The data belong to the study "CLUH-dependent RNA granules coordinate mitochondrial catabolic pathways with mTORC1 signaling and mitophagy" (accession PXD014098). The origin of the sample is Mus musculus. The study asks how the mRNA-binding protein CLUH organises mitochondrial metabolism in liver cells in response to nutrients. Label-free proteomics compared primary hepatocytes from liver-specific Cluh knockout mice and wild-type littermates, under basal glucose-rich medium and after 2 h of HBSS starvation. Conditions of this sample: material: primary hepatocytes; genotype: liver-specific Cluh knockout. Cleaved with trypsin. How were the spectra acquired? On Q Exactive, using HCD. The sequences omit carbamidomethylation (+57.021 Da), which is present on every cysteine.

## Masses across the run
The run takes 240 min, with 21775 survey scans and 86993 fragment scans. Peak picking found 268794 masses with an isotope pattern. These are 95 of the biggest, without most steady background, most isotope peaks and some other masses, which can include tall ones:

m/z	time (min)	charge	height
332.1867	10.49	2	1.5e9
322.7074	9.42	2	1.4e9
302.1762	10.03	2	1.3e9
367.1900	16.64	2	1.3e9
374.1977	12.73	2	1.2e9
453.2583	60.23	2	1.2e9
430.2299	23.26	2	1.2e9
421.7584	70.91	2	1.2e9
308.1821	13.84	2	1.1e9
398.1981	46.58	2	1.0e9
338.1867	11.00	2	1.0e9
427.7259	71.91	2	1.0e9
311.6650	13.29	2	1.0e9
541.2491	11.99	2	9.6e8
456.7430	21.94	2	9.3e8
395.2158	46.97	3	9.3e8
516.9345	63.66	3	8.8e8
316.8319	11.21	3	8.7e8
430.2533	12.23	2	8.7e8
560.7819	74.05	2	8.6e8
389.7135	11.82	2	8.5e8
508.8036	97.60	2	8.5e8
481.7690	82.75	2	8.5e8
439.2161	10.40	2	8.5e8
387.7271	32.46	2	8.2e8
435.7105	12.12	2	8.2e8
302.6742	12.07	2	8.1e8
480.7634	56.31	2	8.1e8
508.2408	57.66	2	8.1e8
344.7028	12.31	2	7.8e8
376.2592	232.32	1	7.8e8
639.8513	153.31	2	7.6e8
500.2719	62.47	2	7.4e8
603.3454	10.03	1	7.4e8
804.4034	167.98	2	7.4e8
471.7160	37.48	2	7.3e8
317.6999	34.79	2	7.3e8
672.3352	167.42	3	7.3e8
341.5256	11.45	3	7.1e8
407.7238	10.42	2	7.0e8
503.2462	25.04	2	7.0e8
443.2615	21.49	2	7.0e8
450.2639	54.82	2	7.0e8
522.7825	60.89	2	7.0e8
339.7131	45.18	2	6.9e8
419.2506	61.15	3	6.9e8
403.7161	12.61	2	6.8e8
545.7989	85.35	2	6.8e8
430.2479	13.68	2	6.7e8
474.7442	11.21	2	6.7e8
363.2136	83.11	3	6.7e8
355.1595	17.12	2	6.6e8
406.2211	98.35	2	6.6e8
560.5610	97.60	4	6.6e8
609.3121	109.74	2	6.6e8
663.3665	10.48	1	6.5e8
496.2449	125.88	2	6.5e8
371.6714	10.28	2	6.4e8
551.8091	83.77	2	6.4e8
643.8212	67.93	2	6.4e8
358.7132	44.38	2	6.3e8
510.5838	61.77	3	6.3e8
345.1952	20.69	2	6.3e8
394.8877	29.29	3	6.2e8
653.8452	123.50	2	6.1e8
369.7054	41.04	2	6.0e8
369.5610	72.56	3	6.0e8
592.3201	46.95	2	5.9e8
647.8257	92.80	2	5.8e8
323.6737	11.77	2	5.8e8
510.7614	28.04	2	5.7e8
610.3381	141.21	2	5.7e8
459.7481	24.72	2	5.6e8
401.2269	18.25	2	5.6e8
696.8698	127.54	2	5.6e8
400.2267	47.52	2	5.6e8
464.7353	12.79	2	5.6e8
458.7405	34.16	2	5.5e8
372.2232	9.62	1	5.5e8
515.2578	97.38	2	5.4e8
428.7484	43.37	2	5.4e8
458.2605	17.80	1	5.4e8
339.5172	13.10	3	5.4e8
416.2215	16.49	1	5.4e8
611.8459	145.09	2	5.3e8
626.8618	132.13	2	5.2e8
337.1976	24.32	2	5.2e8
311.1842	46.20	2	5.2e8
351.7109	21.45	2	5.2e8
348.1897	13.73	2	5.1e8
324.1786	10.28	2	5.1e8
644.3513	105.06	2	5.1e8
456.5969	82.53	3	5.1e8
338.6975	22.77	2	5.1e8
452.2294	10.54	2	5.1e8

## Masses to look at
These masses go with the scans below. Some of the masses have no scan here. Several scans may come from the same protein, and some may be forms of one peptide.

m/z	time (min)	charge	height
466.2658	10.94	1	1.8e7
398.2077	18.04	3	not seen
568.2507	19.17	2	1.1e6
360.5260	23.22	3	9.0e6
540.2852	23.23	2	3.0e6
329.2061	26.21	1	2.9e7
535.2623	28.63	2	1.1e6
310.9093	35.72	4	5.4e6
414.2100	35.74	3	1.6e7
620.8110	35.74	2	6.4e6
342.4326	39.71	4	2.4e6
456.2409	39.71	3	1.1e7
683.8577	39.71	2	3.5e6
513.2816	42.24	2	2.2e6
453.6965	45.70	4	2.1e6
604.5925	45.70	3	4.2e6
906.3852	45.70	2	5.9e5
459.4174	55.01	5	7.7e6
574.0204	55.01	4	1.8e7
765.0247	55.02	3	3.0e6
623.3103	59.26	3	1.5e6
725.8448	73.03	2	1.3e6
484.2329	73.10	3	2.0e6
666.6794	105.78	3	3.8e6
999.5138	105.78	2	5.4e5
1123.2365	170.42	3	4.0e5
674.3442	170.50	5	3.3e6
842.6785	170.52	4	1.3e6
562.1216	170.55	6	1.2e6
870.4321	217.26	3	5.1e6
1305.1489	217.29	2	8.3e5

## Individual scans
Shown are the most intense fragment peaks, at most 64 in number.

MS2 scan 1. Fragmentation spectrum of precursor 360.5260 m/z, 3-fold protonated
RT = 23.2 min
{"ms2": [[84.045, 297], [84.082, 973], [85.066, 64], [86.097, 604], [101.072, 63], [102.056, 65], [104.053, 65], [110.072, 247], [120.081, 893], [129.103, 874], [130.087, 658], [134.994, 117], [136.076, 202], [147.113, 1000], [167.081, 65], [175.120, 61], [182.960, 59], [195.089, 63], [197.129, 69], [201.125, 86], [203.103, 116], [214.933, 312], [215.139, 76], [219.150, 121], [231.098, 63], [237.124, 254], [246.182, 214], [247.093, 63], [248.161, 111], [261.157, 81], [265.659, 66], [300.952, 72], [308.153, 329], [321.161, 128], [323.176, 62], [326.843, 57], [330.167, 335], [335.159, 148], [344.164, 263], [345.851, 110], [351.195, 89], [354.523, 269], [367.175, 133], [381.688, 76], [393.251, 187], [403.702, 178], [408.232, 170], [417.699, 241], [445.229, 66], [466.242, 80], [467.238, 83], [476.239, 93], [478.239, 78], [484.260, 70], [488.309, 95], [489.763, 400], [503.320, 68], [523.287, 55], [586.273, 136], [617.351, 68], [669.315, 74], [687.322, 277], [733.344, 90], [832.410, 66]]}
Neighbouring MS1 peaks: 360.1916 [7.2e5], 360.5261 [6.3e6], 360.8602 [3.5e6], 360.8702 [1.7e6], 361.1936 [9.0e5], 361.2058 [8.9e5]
Candidates: {"TYREHFVK": 0.99}
Protein: Large ribosomal subunit protein mL38 (Mrpl38, Q8K2M0)
Explained peaks:
147.113 y1
84.082 immonium K-NH3
120.081 immonium F
129.103 y1-H2O
130.087 y1-NH3
489.763 y7(2+)
84.045 immonium E-H2O
687.322 b5
354.523 p-H2O(3+)
344.164 b5(2+)
237.124 a2
110.072 immonium H
417.699 b6(2+)
246.182 y2
136.076 immonium Y
393.251 y3
408.232 y6(2+)
335.159 b5-H2O(2+)
586.273 int. YREH
467.238 b7(2+)
669.315 b5-H2O
197.129 y3(2+)
265.659 y4(2+)
102.056 immonium E
326.843 y7(3+)

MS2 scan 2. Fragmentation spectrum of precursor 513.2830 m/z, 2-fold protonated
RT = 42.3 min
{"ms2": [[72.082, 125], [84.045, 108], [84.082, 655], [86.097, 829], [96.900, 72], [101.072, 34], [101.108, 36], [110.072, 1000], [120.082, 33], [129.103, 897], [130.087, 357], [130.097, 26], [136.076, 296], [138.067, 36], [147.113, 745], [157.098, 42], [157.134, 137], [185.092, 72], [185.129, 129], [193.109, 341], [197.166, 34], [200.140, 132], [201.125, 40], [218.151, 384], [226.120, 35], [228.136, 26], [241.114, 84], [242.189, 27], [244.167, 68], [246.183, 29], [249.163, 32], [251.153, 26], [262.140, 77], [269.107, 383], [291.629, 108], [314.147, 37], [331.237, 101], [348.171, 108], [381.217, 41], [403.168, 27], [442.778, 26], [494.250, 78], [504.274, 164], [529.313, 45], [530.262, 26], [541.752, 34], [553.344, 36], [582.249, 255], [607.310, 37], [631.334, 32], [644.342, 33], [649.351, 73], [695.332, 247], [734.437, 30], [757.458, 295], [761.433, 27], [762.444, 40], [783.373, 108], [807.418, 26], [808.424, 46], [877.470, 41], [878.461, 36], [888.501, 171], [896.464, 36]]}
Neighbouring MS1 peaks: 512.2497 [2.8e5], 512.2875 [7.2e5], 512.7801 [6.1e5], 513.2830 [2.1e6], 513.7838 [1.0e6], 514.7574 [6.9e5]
Candidates: {"HMANQLLAK": 0.99}
Protein: [F-actin]-monooxygenase MICAL2 (Mical2, Q8BML1)
Explained peaks:
110.072 immonium H
129.103 y1-H2O
86.097 immonium L/I
147.113 y1
84.082 immonium K-NH3
218.151 y2
269.107 b2
130.087 y1-NH3
757.458 y7
582.249 b5
695.332 b6
888.501 y8
504.274 p-H2O(2+)
157.134 int. LA-CO
200.140 y2-H2O
185.129 int. LA
348.171 b6(2+)
291.629 b5(2+)
84.045 immonium Q-NH3
331.237 y3
241.114 a2
808.424 b7
201.125 y2-NH3
314.147 int. ANQ
101.108 immonium K
101.072 immonium Q

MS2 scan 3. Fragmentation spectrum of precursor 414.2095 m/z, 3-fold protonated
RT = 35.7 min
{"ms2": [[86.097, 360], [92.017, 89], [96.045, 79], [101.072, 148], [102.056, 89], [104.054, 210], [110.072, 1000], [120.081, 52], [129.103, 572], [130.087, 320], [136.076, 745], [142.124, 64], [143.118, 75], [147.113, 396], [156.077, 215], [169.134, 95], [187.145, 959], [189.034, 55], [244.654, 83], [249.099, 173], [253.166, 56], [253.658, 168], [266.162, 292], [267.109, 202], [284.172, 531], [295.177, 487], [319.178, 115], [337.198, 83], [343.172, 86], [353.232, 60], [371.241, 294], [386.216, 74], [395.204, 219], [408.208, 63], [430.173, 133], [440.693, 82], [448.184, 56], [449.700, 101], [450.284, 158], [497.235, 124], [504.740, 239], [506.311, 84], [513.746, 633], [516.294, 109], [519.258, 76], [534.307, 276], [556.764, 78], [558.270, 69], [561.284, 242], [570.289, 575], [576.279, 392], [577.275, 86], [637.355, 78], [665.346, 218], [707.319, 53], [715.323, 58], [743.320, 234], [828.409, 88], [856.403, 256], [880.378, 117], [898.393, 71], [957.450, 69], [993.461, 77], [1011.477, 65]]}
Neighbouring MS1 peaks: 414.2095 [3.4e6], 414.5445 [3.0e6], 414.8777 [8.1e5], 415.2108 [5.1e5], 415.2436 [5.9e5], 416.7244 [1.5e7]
Candidates: {"TIRYMYEHK": 0.99}
Protein: Legumain (Lgmn, O89017)
Explained peaks:
110.072 immonium H
187.145 a2
136.076 immonium Y
513.746 y7(2+)
570.289 y8(2+)
129.103 y1-H2O
284.172 y2
147.113 y1
576.279 y4
86.097 immonium L/I
130.087 y1-NH3
371.241 b3
266.162 y2-H2O
534.307 b4
561.284 y8-H2O(2+)
504.740 y7-H2O(2+)
395.204 y3-H2O
665.346 b5
104.054 immonium M
267.109 int. EH
249.099 int. EH-H2O
430.173 int. YEH
516.294 b4-H2O
102.056 immonium E
828.409 b6
506.311 a4
637.355 a5
957.450 b7
558.270 y4-H2O
408.208 p-H2O(3+)
353.232 b3-H2O
707.319 y5

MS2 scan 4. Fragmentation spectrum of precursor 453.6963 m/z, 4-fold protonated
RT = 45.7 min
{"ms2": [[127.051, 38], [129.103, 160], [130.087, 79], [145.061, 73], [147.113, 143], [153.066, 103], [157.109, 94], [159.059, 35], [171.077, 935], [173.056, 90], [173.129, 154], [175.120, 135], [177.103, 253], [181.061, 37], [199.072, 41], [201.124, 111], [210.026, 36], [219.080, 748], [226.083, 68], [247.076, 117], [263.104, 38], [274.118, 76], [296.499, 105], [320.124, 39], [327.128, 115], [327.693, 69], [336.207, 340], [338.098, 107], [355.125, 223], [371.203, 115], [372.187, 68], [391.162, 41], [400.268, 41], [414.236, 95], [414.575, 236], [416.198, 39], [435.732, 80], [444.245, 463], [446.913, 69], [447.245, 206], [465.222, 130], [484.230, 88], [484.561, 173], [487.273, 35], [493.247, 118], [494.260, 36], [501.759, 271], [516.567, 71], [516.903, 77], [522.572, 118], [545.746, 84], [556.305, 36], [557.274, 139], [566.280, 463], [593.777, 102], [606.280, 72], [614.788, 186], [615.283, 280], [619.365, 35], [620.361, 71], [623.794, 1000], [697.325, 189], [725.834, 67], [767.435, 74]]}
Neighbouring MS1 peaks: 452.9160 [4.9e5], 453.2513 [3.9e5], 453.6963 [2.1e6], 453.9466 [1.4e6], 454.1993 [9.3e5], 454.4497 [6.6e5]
Candidates: {"DMDGFDEDSEPRRSR": 0.99}
Protein: 45 kDa calcium-binding protein (Sdf4, Q61112)
Explained peaks:
623.794 y10(2+)
219.080 a2
444.245 y7(2+)
566.280 y9(2+)
336.207 y5(2+)
615.283 y10-NH3(2+)
501.759 y8(2+)
697.325 y11(2+)
614.788 y10-H2O(2+)
557.274 y9-H2O(2+)
175.120 y1
465.222 y11(3+)
493.247 y8-NH3(2+)
522.572 y13(3+)
247.076 b2
296.499 y7(3+)
157.109 y1-H2O
173.056 int. DG
484.230 y12(3+)
435.732 y7-NH3(2+)
145.061 int. DG-CO
327.693 y5-NH3(2+)
725.834 y12(2+)
416.198 y10(3+)
320.124 int. DGF
263.104 int. FD

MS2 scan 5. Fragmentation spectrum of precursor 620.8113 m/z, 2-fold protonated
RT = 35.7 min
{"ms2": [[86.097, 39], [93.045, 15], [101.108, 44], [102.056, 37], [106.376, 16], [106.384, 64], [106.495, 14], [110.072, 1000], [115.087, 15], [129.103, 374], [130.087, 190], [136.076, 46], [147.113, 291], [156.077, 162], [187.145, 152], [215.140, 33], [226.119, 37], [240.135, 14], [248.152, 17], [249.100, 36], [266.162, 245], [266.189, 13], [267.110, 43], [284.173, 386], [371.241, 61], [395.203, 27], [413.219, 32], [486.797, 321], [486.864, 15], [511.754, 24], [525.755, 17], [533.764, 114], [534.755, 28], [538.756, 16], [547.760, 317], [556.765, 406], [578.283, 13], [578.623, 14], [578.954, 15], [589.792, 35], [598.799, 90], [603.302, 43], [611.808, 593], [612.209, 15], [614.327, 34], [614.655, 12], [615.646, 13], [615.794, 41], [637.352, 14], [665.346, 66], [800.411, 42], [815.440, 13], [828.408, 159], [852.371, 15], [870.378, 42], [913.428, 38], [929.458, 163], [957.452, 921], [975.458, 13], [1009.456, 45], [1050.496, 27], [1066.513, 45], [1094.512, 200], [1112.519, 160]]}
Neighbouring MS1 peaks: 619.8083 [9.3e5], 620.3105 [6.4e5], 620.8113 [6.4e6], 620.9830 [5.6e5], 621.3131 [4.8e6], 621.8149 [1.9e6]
Same neutral mass as scan 3, at another charge and at about the same time. The peaks in common include that scan's b3, b5, b6, b7, y1 and y2.
Candidates: {"TIRYMYEHK": 0.99}
Protein: Legumain (Lgmn, O89017)
Explained peaks:
110.072 immonium H
957.452 b7
611.808 p-H2O(2+)
284.173 y2
129.103 y1-H2O
547.760 b8(2+)
147.113 y1
266.162 y2-H2O
1094.512 b8
130.087 y1-NH3
929.458 a7
828.408 b6
187.145 a2
665.346 b5
371.241 b3
136.076 immonium Y
1009.456 y7-NH3
1066.513 a8
101.108 immonium K
267.110 int. EH
800.411 a6
870.378 y6
86.097 immonium L/I
102.056 immonium E
249.100 int. EH-H2O
215.140 b2
413.219 y3
395.203 y3-H2O
538.756 b8-H2O(2+)
852.371 y6-H2O
637.352 a5

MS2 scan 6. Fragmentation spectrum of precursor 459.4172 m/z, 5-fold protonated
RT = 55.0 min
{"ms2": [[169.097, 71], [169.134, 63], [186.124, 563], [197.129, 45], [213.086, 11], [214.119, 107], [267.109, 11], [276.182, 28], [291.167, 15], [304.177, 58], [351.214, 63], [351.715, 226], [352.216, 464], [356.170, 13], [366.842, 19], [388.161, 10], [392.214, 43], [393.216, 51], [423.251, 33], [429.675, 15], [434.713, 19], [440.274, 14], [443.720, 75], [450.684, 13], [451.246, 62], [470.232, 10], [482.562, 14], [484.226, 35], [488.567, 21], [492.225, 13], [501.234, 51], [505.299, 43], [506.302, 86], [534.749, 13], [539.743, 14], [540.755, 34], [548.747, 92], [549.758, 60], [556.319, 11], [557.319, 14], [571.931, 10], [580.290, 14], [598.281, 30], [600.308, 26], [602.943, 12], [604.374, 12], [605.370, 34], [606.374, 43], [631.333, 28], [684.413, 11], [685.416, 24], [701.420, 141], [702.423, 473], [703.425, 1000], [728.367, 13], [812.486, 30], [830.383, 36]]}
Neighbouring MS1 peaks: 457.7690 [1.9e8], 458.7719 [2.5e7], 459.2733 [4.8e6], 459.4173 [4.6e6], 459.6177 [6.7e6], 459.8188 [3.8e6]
Candidates: {"RFFESYHEVPDGTQCHRK": 0.99}
Protein: NADH dehydrogenase [ubiquinone] 1 alpha subcomplex subunit 11 (Ndufa11, Q9D8B4)
Explained peaks:
548.747 b8(2+)
443.720 y7(2+)
451.246 b3
549.758 y9(2+)
304.177 b2
501.234 y8(2+)
830.383 b6
484.226 b7(2+)
540.755 y9-H2O(2+)
423.251 a3
598.281 b9(2+)
276.182 a2
600.308 y4
488.567 y12(3+)
434.713 y7-H2O(2+)
366.842 y9(3+)
539.743 b8-H2O(2+)
440.274 y3
580.290 b4
728.367 y5
356.170 y5-NH3(2+)
492.225 y8-H2O(2+)
571.931 y14(3+)

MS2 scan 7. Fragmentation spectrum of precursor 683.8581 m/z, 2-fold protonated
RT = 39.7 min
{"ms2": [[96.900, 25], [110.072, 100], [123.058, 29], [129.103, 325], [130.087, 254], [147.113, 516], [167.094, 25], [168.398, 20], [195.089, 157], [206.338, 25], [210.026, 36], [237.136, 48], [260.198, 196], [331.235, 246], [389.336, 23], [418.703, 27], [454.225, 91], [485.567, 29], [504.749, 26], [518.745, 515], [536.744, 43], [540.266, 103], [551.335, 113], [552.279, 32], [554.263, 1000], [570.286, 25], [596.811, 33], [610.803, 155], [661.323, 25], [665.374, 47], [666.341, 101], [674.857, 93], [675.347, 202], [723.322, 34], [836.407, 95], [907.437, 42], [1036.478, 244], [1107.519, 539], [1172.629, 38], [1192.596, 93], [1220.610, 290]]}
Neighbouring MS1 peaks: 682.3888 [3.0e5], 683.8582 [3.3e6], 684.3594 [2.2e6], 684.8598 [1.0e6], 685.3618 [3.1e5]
Candidates: {"GHNEREIAEAIK": 0.98}
Protein: 45 kDa calcium-binding protein (Sdf4, Q61112)
Explained peaks:
554.263 b10(2+)
1107.519 b10
147.113 y1
518.745 b9(2+)
129.103 y1-H2O
1220.610 b11
130.087 y1-NH3
331.235 y3
1036.478 b9
675.347 p-NH3(2+)
260.198 y2
195.089 b2
610.803 b11(2+)
110.072 immonium H
836.407 b7
674.857 p-H2O(2+)
454.225 b8(2+)
907.437 b8
1172.629 y10
723.322 b6
418.703 b7(2+)
167.094 a2

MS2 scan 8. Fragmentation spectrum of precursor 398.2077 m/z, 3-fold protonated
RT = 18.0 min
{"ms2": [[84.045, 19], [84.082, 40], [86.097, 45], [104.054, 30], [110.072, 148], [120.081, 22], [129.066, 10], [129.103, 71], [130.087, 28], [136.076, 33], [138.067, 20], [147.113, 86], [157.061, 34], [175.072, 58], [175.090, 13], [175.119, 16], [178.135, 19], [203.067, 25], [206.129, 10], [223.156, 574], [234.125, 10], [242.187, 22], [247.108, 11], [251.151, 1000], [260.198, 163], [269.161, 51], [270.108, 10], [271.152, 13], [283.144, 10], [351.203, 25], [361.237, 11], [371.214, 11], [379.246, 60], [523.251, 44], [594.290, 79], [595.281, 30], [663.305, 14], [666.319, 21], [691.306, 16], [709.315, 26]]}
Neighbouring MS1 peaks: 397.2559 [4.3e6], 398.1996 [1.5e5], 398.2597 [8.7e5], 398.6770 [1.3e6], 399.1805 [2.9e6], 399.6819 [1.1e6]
Candidates: unidentified

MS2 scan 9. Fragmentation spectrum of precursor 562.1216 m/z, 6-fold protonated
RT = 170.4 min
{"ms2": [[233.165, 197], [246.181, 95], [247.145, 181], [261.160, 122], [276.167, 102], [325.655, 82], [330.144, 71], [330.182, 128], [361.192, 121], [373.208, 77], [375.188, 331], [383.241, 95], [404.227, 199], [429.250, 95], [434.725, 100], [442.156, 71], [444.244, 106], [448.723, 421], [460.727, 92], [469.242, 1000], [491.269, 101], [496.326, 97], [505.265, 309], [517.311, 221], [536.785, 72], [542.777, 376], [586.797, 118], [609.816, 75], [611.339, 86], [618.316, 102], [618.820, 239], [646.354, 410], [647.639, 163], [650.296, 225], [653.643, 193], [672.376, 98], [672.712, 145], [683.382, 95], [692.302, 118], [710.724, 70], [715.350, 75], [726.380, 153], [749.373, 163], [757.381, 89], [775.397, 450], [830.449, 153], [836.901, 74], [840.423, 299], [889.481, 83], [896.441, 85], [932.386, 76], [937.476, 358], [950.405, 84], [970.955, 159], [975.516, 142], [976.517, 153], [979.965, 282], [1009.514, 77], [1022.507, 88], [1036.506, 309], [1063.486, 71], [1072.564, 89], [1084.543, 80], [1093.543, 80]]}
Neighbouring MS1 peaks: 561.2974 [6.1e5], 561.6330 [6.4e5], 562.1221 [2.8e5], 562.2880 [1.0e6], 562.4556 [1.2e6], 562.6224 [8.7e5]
Candidates: {"SGPRDHVFIYFTDHGATGILVFPNDDLHVK": 0.99}
Protein: Legumain (Lgmn, O89017)
Explained peaks:
469.242 y8(2+)
448.723 b8(2+)
542.777 y9(2+)
937.476 y8
375.188 b7(2+)
505.265 b9(2+)
1036.506 b19(2+)
840.423 y7
979.965 b18(2+)
650.296 b6
653.643 b18(3+)
247.145 int. VF
749.373 b7
970.955 b18-H2O(2+)
726.380 y6
692.302 int. PNDDLH
586.797 b10(2+)
496.326 y4
246.181 y2
383.241 y3
460.727 y8-NH3(2+)
896.441 b8
325.655 b6(2+)
1084.543 y9
836.901 b14(2+)
442.156 int. PNDD
Probably co-isolated: IFSVPYSLEELQTR (3+), giving b2 261.160, y2 276.167, y3 404.227, y4 517.311, y5 646.354, y6 775.397, y8 975.516

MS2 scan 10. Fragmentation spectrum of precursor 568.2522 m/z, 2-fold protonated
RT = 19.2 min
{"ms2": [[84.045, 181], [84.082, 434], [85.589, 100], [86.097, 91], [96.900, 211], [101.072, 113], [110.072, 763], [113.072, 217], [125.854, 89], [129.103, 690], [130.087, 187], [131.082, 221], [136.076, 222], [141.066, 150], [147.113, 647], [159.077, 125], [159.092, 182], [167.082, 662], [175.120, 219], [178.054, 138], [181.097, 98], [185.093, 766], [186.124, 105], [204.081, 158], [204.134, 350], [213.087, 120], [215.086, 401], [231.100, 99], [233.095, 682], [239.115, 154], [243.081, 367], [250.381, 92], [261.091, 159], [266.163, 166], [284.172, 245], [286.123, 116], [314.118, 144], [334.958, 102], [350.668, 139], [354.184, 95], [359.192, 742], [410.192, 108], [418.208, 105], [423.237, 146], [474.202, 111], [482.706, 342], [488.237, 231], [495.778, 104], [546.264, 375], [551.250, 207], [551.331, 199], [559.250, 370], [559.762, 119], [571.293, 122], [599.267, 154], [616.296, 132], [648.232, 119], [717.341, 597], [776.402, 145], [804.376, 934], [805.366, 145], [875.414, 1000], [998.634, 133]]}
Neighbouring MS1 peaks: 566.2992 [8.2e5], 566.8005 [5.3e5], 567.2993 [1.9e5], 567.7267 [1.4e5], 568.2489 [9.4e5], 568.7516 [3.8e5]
Candidates: {"EMASTQEPDK": 0.99}
Protein: [F-actin]-monooxygenase MICAL2 (Mical2, Q8BML1)
Explained peaks:
875.414 y8
804.376 y7
359.192 y3
129.103 y1-H2O
233.095 a2
147.113 y1
717.341 y6
84.082 immonium K-NH3
559.250 p-H2O(2+)
243.081 b2-H2O
488.237 y4
130.087 y1-NH3
84.045 immonium E-H2O
261.091 b2
599.267 y5-NH3
314.118 b3-H2O
616.296 y5
101.072 immonium Q

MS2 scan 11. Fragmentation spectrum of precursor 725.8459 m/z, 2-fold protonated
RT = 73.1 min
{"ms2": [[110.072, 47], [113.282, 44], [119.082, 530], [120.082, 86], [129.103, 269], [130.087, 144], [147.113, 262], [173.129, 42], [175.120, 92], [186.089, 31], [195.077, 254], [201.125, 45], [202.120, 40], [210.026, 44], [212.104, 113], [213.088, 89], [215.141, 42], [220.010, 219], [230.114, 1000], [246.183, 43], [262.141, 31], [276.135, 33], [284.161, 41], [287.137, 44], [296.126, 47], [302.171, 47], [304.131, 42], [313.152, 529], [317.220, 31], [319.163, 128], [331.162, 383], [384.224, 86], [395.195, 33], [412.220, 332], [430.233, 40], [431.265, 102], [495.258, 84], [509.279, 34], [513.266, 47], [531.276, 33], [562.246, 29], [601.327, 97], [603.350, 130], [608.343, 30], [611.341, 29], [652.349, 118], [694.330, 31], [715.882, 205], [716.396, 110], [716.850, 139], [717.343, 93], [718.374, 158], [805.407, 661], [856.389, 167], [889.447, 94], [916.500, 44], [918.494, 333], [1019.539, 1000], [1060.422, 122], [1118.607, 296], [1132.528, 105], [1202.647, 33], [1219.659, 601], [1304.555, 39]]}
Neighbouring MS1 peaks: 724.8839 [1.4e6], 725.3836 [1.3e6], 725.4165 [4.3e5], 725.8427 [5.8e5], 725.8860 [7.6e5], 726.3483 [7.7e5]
Candidates: {"EIFRDLDQDGDK": 0.90}
Protein: 45 kDa calcium-binding protein (Sdf4, Q61112)
Explained peaks:
129.103 y1-H2O
147.113 y1
130.087 y1-NH3
716.850 p-H2O(2+)
319.163 y3
1132.528 b9
889.447 b7
717.343 p-NH3(2+)
120.082 immonium F
215.141 a2
1304.555 b11
262.141 y2
562.246 y5
Probably co-isolated: TQTVTISDTANAVK (2+), giving b2 230.114, y2 246.183, y3 317.220, b3 331.162, b4 430.233, y4 431.265, b5 531.276, y6 603.350, y7 718.374, y8 805.407, y9 918.494, y10 1019.539, y11 1118.607, y12 1219.659

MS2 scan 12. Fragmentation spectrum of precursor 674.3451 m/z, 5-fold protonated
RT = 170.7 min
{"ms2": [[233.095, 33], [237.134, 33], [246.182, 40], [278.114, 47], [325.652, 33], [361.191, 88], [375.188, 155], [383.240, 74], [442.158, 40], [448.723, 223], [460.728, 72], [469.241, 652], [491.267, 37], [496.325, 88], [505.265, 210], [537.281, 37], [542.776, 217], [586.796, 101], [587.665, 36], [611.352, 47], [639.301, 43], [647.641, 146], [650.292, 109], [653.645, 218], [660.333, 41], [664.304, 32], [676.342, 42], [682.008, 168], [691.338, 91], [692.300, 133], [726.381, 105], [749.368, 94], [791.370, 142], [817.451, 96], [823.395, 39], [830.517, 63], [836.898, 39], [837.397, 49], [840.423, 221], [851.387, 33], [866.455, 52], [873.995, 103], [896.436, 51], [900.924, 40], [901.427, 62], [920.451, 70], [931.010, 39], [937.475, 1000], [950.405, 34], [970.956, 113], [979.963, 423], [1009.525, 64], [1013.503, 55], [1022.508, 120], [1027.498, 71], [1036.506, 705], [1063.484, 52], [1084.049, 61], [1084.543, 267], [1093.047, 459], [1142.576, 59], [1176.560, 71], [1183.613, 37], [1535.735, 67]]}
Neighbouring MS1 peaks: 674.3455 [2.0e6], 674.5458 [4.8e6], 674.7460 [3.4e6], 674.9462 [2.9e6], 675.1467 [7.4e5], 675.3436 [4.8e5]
Same neutral mass as scan 9, in a different charge state and at about the same time. The peaks in common include that scan's y3, y4, y6, y7, y8, y8(2+), y9 and y9(2+).
Candidates: {"SGPRDHVFIYFTDHGATGILVFPNDDLHVK": 0.99}
Protein: Legumain (Lgmn, O89017)
Explained peaks:
937.475 y8
1036.506 b19(2+)
469.241 y8(2+)
1093.047 b20(2+)
979.963 b18(2+)
1084.543 y9
448.723 b8(2+)
840.423 y7
653.645 b18(3+)
542.776 y9(2+)
505.265 b9(2+)
375.188 b7(2+)
692.300 int. PNDDLH
970.956 b18-H2O(2+)
726.381 y6
586.796 b10(2+)
749.368 b7
691.338 b19(3+)
496.325 y4
383.240 y3
460.728 y8-NH3(2+)
1027.498 b19-H2O(2+)
920.451 y8-NH3
1535.735 b13
1009.525 b9
901.427 b16(2+) M+1
1084.049 b20-H2O(2+)
1142.576 b21(2+)
896.436 b8
837.397 b14(2+) M+1
611.352 y5
660.333 b11(2+)
246.182 y2
900.924 b16(2+)
442.158 int. PNDD
823.395 y7-NH3
836.898 b14(2+)
1183.613 y10
237.134 int. HV
325.652 b6(2+)

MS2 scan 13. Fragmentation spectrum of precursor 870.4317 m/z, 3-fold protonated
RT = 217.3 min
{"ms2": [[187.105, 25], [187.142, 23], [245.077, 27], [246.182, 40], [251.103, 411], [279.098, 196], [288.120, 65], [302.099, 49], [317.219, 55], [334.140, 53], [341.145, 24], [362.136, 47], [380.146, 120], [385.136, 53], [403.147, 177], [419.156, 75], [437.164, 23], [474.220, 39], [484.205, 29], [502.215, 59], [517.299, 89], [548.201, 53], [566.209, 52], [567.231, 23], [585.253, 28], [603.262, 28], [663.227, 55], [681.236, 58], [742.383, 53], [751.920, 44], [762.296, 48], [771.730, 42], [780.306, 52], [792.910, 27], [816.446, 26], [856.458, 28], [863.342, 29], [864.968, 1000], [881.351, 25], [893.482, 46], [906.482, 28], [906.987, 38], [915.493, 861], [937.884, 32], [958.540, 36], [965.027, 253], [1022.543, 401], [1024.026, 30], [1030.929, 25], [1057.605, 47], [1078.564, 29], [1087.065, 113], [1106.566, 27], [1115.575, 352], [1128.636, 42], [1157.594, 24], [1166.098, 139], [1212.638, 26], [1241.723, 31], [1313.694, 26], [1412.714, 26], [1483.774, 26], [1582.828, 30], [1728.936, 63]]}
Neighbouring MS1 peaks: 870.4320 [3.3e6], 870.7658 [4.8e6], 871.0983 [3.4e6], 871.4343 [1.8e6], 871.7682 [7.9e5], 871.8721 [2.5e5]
Candidates: {"DYTGEDVTPENFLAVLRGDAEAVK": 0.99}
Protein: Legumain (Lgmn, O89017)
Explained peaks:
864.968 y16(2+)
915.493 y17(2+)
251.103 a2
1022.543 y19(2+)
1115.575 y21(2+)
965.027 y18(2+)
279.098 b2
403.147 int. TGED
1166.098 y22(2+)
380.146 b3
1087.065 y20(2+)
517.299 y5
419.156 b4-H2O
288.120 int. TGE
1728.936 y16
681.236 b6
317.219 y3
663.227 b6-H2O
548.201 b5-H2O
780.306 b7
566.209 b5
302.099 int. GED
762.296 b7-H2O
1057.605 y10
362.136 b3-H2O
751.920 y14(2+)
1128.636 y11
246.182 y2
906.987 y17-NH3(2+)
958.540 y9
1241.723 y12
863.342 b8-H2O
906.482 y17-H2O(2+)
856.458 y16-NH3(2+)
1106.566 y21-H2O(2+)
245.077 int. ED
816.446 y15(2+)
881.351 b8
341.145 int. PEN
1157.594 y22-NH3(2+)
437.164 b4

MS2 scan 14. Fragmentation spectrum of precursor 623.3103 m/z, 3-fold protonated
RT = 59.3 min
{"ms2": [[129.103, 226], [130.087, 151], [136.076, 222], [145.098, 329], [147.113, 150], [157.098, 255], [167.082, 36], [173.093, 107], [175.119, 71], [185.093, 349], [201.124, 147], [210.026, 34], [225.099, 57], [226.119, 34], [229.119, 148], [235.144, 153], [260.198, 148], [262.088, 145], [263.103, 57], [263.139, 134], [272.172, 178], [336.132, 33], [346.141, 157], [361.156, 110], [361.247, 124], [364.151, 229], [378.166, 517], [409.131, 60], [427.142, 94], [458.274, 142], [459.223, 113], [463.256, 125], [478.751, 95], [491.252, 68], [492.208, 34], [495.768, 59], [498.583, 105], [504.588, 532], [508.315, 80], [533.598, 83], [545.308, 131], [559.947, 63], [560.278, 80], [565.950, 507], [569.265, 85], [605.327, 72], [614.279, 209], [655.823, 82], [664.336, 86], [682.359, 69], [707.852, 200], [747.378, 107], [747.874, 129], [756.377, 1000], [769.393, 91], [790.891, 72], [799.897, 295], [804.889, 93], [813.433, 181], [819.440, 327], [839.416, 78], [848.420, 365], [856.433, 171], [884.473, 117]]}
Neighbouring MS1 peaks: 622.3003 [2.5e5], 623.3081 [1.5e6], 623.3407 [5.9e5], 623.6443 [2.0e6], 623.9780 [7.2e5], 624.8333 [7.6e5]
Candidates: {"TAPSPSQETLSSHSPVSR": 0.99}
Protein: Interleukin-18-binding protein (Il18bp, Q9Z0M9)
Explained peaks:
756.377 y14(2+)
565.950 y16(3+)
848.420 y16(2+)
145.098 a2
799.897 y15(2+)
707.852 y13(2+)
856.433 y8
458.274 y4
545.308 y5
747.874 y14-NH3(2+)
173.093 b2
747.378 y14-H2O(2+)
769.393 y7
664.336 y12(2+)
533.598 y15(3+)
655.823 y12-NH3(2+)
839.416 y8-NH3
790.891 y15-H2O(2+)
175.119 y1
682.359 y6

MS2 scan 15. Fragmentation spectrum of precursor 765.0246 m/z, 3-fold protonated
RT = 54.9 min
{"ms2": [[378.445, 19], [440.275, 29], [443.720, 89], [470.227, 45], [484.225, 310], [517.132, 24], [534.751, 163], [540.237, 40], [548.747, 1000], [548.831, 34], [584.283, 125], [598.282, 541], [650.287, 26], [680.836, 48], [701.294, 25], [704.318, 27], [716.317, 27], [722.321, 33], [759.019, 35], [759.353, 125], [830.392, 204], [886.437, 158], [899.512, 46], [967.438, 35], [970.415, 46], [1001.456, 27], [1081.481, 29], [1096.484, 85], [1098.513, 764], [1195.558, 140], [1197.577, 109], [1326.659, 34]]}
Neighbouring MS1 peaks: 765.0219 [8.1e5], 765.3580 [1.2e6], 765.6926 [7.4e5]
Same neutral mass as scan 6, at another charge and at about the same time. The peaks in common include scan 6's b6, b7(2+), b8(2+), b9(2+), y3 and y7(2+).
Candidates: {"RFFESYHEVPDGTQCHRK": 0.90}
Protein: NADH dehydrogenase [ubiquinone] 1 alpha subcomplex subunit 11 (Ndufa11, Q9D8B4)
Explained peaks:
548.747 b8(2+)
1098.513 y9
598.282 b9(2+)
484.225 b7(2+)
830.392 b6
886.437 y7
1195.558 b9
759.353 p-NH3(3+)
1197.577 y10
443.720 y7(2+)
1096.484 b8
540.237 b8-NH3(2+)
759.019 p-H2O(3+)
967.438 b7
440.275 y3
1081.481 y9-NH3
704.318 b11(2+)
1001.456 y8
650.287 b5-NH3

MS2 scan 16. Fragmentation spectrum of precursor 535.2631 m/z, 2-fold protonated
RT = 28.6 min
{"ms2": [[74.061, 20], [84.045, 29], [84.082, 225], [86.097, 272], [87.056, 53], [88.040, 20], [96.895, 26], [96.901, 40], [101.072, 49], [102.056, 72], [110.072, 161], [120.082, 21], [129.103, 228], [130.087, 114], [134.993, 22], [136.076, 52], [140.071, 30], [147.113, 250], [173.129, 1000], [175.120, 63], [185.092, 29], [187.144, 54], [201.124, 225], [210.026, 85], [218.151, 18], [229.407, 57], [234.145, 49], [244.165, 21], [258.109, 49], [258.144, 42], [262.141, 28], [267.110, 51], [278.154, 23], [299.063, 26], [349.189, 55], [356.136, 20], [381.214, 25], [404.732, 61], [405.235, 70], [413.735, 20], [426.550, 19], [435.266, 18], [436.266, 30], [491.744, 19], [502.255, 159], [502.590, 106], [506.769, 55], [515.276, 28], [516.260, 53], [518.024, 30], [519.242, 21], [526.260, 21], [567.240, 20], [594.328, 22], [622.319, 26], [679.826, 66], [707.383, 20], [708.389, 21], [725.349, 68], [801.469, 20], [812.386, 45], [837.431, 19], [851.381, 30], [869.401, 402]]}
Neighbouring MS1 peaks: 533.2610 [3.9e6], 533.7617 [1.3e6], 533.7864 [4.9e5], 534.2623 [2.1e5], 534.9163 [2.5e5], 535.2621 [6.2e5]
Candidates: {"SLGSSQEYAK": 0.99}
Protein: [F-actin]-monooxygenase MICAL2 (Mical2, Q8BML1)
Explained peaks:
173.129 a2
869.401 y8
86.097 immonium L/I
147.113 y1
129.103 y1-H2O
201.124 b2
84.082 immonium K-NH3
130.087 y1-NH3
102.056 immonium E
725.349 y6
136.076 immonium Y
101.072 immonium Q
258.109 int. QE
812.386 y7
258.144 b3
84.045 immonium E-H2O
381.214 y3
526.260 p-H2O(2+)
491.744 y9(2+)
218.151 y2

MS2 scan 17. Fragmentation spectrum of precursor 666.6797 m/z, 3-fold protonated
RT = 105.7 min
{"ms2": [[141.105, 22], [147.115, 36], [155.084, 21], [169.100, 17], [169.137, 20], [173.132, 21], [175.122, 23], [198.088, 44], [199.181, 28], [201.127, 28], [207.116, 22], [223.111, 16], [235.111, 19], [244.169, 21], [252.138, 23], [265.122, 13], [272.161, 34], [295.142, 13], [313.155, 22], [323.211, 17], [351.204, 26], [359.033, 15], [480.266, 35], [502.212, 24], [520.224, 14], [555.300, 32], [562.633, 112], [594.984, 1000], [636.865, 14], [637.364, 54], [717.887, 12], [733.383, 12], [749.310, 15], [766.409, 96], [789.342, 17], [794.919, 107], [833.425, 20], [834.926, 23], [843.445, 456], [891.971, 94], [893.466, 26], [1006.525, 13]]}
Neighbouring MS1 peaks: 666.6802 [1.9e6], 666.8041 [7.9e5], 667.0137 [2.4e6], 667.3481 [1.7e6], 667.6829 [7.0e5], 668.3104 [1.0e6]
Candidates: {"GSAPPGPVPEGQIRVYSMR": 0.90}
Protein: Glutathione S-transferase omega-1 (Gsto1, O09131)
Explained peaks:
594.984 y16(3+)
843.445 y15(2+)
794.919 y14(2+)
766.409 y13(2+)
891.971 y16(2+)
198.088 b3-H2O
555.300 y9(2+)
351.204 int. PGPV
175.122 y1
252.138 int. PPG
834.926 y15-NH3(2+)
313.155 b4
295.142 b4-H2O
717.887 y12(2+)

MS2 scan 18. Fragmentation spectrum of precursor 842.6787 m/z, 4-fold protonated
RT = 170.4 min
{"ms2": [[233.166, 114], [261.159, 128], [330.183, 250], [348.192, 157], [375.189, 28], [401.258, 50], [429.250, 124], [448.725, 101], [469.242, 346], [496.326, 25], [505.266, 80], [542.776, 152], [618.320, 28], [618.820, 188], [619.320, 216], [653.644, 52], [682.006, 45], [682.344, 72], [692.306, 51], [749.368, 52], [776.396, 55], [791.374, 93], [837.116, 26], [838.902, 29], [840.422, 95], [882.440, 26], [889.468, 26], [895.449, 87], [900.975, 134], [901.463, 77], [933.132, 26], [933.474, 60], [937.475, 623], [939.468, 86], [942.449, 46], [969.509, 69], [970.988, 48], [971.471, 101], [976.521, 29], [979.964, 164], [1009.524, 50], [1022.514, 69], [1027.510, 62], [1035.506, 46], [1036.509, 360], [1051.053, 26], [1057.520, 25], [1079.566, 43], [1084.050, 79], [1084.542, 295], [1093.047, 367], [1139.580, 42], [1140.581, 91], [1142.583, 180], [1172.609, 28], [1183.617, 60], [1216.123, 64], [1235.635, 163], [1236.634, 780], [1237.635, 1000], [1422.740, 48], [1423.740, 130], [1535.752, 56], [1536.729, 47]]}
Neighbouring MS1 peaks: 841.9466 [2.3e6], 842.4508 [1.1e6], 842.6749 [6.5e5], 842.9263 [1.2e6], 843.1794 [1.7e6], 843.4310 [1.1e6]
The same neutral mass as scan 9, at another charge and at about the same time. The peaks in common include scan 9's b18(3+), b19(2+), y4, y7, y8, y8(2+), y9 and y9(2+).
Candidates: {"SGPRDHVFIYFTDHGATGILVFPNDDLHVK": 0.90}
Protein: Legumain (Lgmn, O89017)
Explained peaks:
1236.634 y22(2+)
937.475 y8
1093.047 b20(2+)
1036.509 b19(2+)
469.242 y8(2+)
1084.542 y9
1142.583 b21(2+)
979.964 b18(2+)
542.776 y9(2+)
261.159 int. FI
233.166 int. FI-CO
448.725 b8(2+)
840.422 y7
505.266 b9(2+)
1084.050 b20-H2O(2+)
1216.123 b22(2+)
1027.510 b19-H2O(2+)
1183.617 y10
749.368 b7
653.644 b18(3+)
692.306 int. PNDDLH
1009.524 b9
942.449 b17-H2O(2+)
375.189 b7(2+)
496.326 y4

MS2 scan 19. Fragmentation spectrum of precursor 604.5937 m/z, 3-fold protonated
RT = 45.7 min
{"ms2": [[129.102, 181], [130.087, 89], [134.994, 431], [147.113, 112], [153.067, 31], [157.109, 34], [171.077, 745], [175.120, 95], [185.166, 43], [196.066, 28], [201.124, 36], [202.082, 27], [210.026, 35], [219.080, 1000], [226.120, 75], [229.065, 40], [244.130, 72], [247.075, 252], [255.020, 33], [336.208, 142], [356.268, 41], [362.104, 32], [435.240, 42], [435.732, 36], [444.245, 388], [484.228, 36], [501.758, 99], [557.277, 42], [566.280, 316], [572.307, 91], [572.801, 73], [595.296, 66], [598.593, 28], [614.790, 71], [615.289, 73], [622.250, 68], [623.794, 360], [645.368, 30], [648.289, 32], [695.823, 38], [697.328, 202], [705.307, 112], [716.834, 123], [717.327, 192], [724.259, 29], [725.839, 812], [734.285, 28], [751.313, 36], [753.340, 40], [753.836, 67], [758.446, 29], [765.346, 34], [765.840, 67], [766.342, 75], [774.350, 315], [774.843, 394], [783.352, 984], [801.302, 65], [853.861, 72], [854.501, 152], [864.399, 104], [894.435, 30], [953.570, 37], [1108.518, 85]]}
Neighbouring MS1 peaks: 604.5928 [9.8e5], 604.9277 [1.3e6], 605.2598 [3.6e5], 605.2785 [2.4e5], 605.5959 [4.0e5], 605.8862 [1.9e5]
Same neutral mass as scan 4, in a different charge state and at about the same time. Recurring here: that scan's y5(2+), y7(2+), y8(2+), y9(2+), y10(2+), y11(2+), y12(2+) and y12(3+).
Candidates: {"DMDGFDEDSEPRRSR": 0.99}
Protein: 45 kDa calcium-binding protein (Sdf4, Q61112)
Explained peaks:
219.080 a2
783.352 y13(2+)
725.839 y12(2+)
774.843 y13-NH3(2+)
444.245 y7(2+)
623.794 y10(2+)
566.280 y9(2+)
774.350 y13-H2O(2+)
247.075 b2
697.328 y11(2+)
717.327 y12-NH3(2+)
336.208 y5(2+)
716.834 y12-H2O(2+)
501.758 y8(2+)
175.120 y1
615.289 y10-H2O(2+) M+1
614.790 y10-H2O(2+)
435.240 y7-H2O(2+)
557.277 y9-H2O(2+)
229.065 b2-H2O
435.732 y7-NH3(2+)
484.228 y12(3+)
157.109 y1-H2O
362.104 b3
598.593 p-H2O(3+)

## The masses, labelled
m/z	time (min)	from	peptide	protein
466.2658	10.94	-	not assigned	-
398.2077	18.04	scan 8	not assigned	-
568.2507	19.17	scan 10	EMASTQEPDK	Mical2
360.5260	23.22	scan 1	TYREHFVK	Mrpl38
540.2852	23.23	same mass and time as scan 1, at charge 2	TYREHFVK	Mrpl38
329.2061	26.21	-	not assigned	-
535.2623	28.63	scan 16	SLGSSQEYAK	Mical2
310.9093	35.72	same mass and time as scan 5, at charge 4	TIRYMYEHK	Lgmn
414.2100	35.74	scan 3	TIRYMYEHK	Lgmn
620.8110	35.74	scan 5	TIRYMYEHK	Lgmn
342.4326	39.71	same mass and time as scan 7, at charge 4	GHNEREIAEAIK	Sdf4
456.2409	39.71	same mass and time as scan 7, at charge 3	GHNEREIAEAIK	Sdf4
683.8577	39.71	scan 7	GHNEREIAEAIK	Sdf4
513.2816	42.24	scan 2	HMANQLLAK	Mical2
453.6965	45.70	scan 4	DMDGFDEDSEPRRSR	Sdf4
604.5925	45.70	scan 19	DMDGFDEDSEPRRSR	Sdf4
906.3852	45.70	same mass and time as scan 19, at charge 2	DMDGFDEDSEPRRSR	Sdf4
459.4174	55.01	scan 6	RFFESYHEVPDGTQCHRK	Ndufa11
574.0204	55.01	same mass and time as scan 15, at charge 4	RFFESYHEVPDGTQCHRK	Ndufa11
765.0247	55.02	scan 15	RFFESYHEVPDGTQCHRK	Ndufa11
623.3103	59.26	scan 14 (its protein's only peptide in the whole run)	TAPSPSQETLSSHSPVSR	Il18bp (rests on one peptide)
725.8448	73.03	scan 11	EIFRDLDQDGDK	Sdf4
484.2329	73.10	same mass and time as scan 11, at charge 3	EIFRDLDQDGDK	Sdf4
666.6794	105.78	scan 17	GSAPPGPVPEGQIRVYSMR	Gsto1
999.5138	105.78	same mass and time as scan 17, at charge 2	GSAPPGPVPEGQIRVYSMR	Gsto1
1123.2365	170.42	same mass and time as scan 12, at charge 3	SGPRDHVFIYFTDHGATGILVFPNDDLHVK	Lgmn
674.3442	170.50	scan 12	SGPRDHVFIYFTDHGATGILVFPNDDLHVK	Lgmn
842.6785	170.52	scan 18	SGPRDHVFIYFTDHGATGILVFPNDDLHVK	Lgmn
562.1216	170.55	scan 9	SGPRDHVFIYFTDHGATGILVFPNDDLHVK	Lgmn
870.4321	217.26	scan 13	DYTGEDVTPENFLAVLRGDAEAVK	Lgmn
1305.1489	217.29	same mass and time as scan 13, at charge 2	DYTGEDVTPENFLAVLRGDAEAVK	Lgmn

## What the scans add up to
- Scans 2, 10 and 16: 3 peptides of [F-actin]-monooxygenase MICAL2 (Mical2, Q8BML1). These scans cover residues 598-607, 696-705 and 715-723 of its 1951 residues.
- Scans 3, 5, 9, 12, 13 and 18: 3 peptides of Legumain (Lgmn, O89017). These scans cover residues 104-127, 137-166 and 171-179 of its 435 residues.
- Scans 4, 7, 11 and 19: 3 peptides of 45 kDa calcium-binding protein (Sdf4, Q61112). These scans cover residues 85-99, 170-181 and 239-250 of its 361 residues.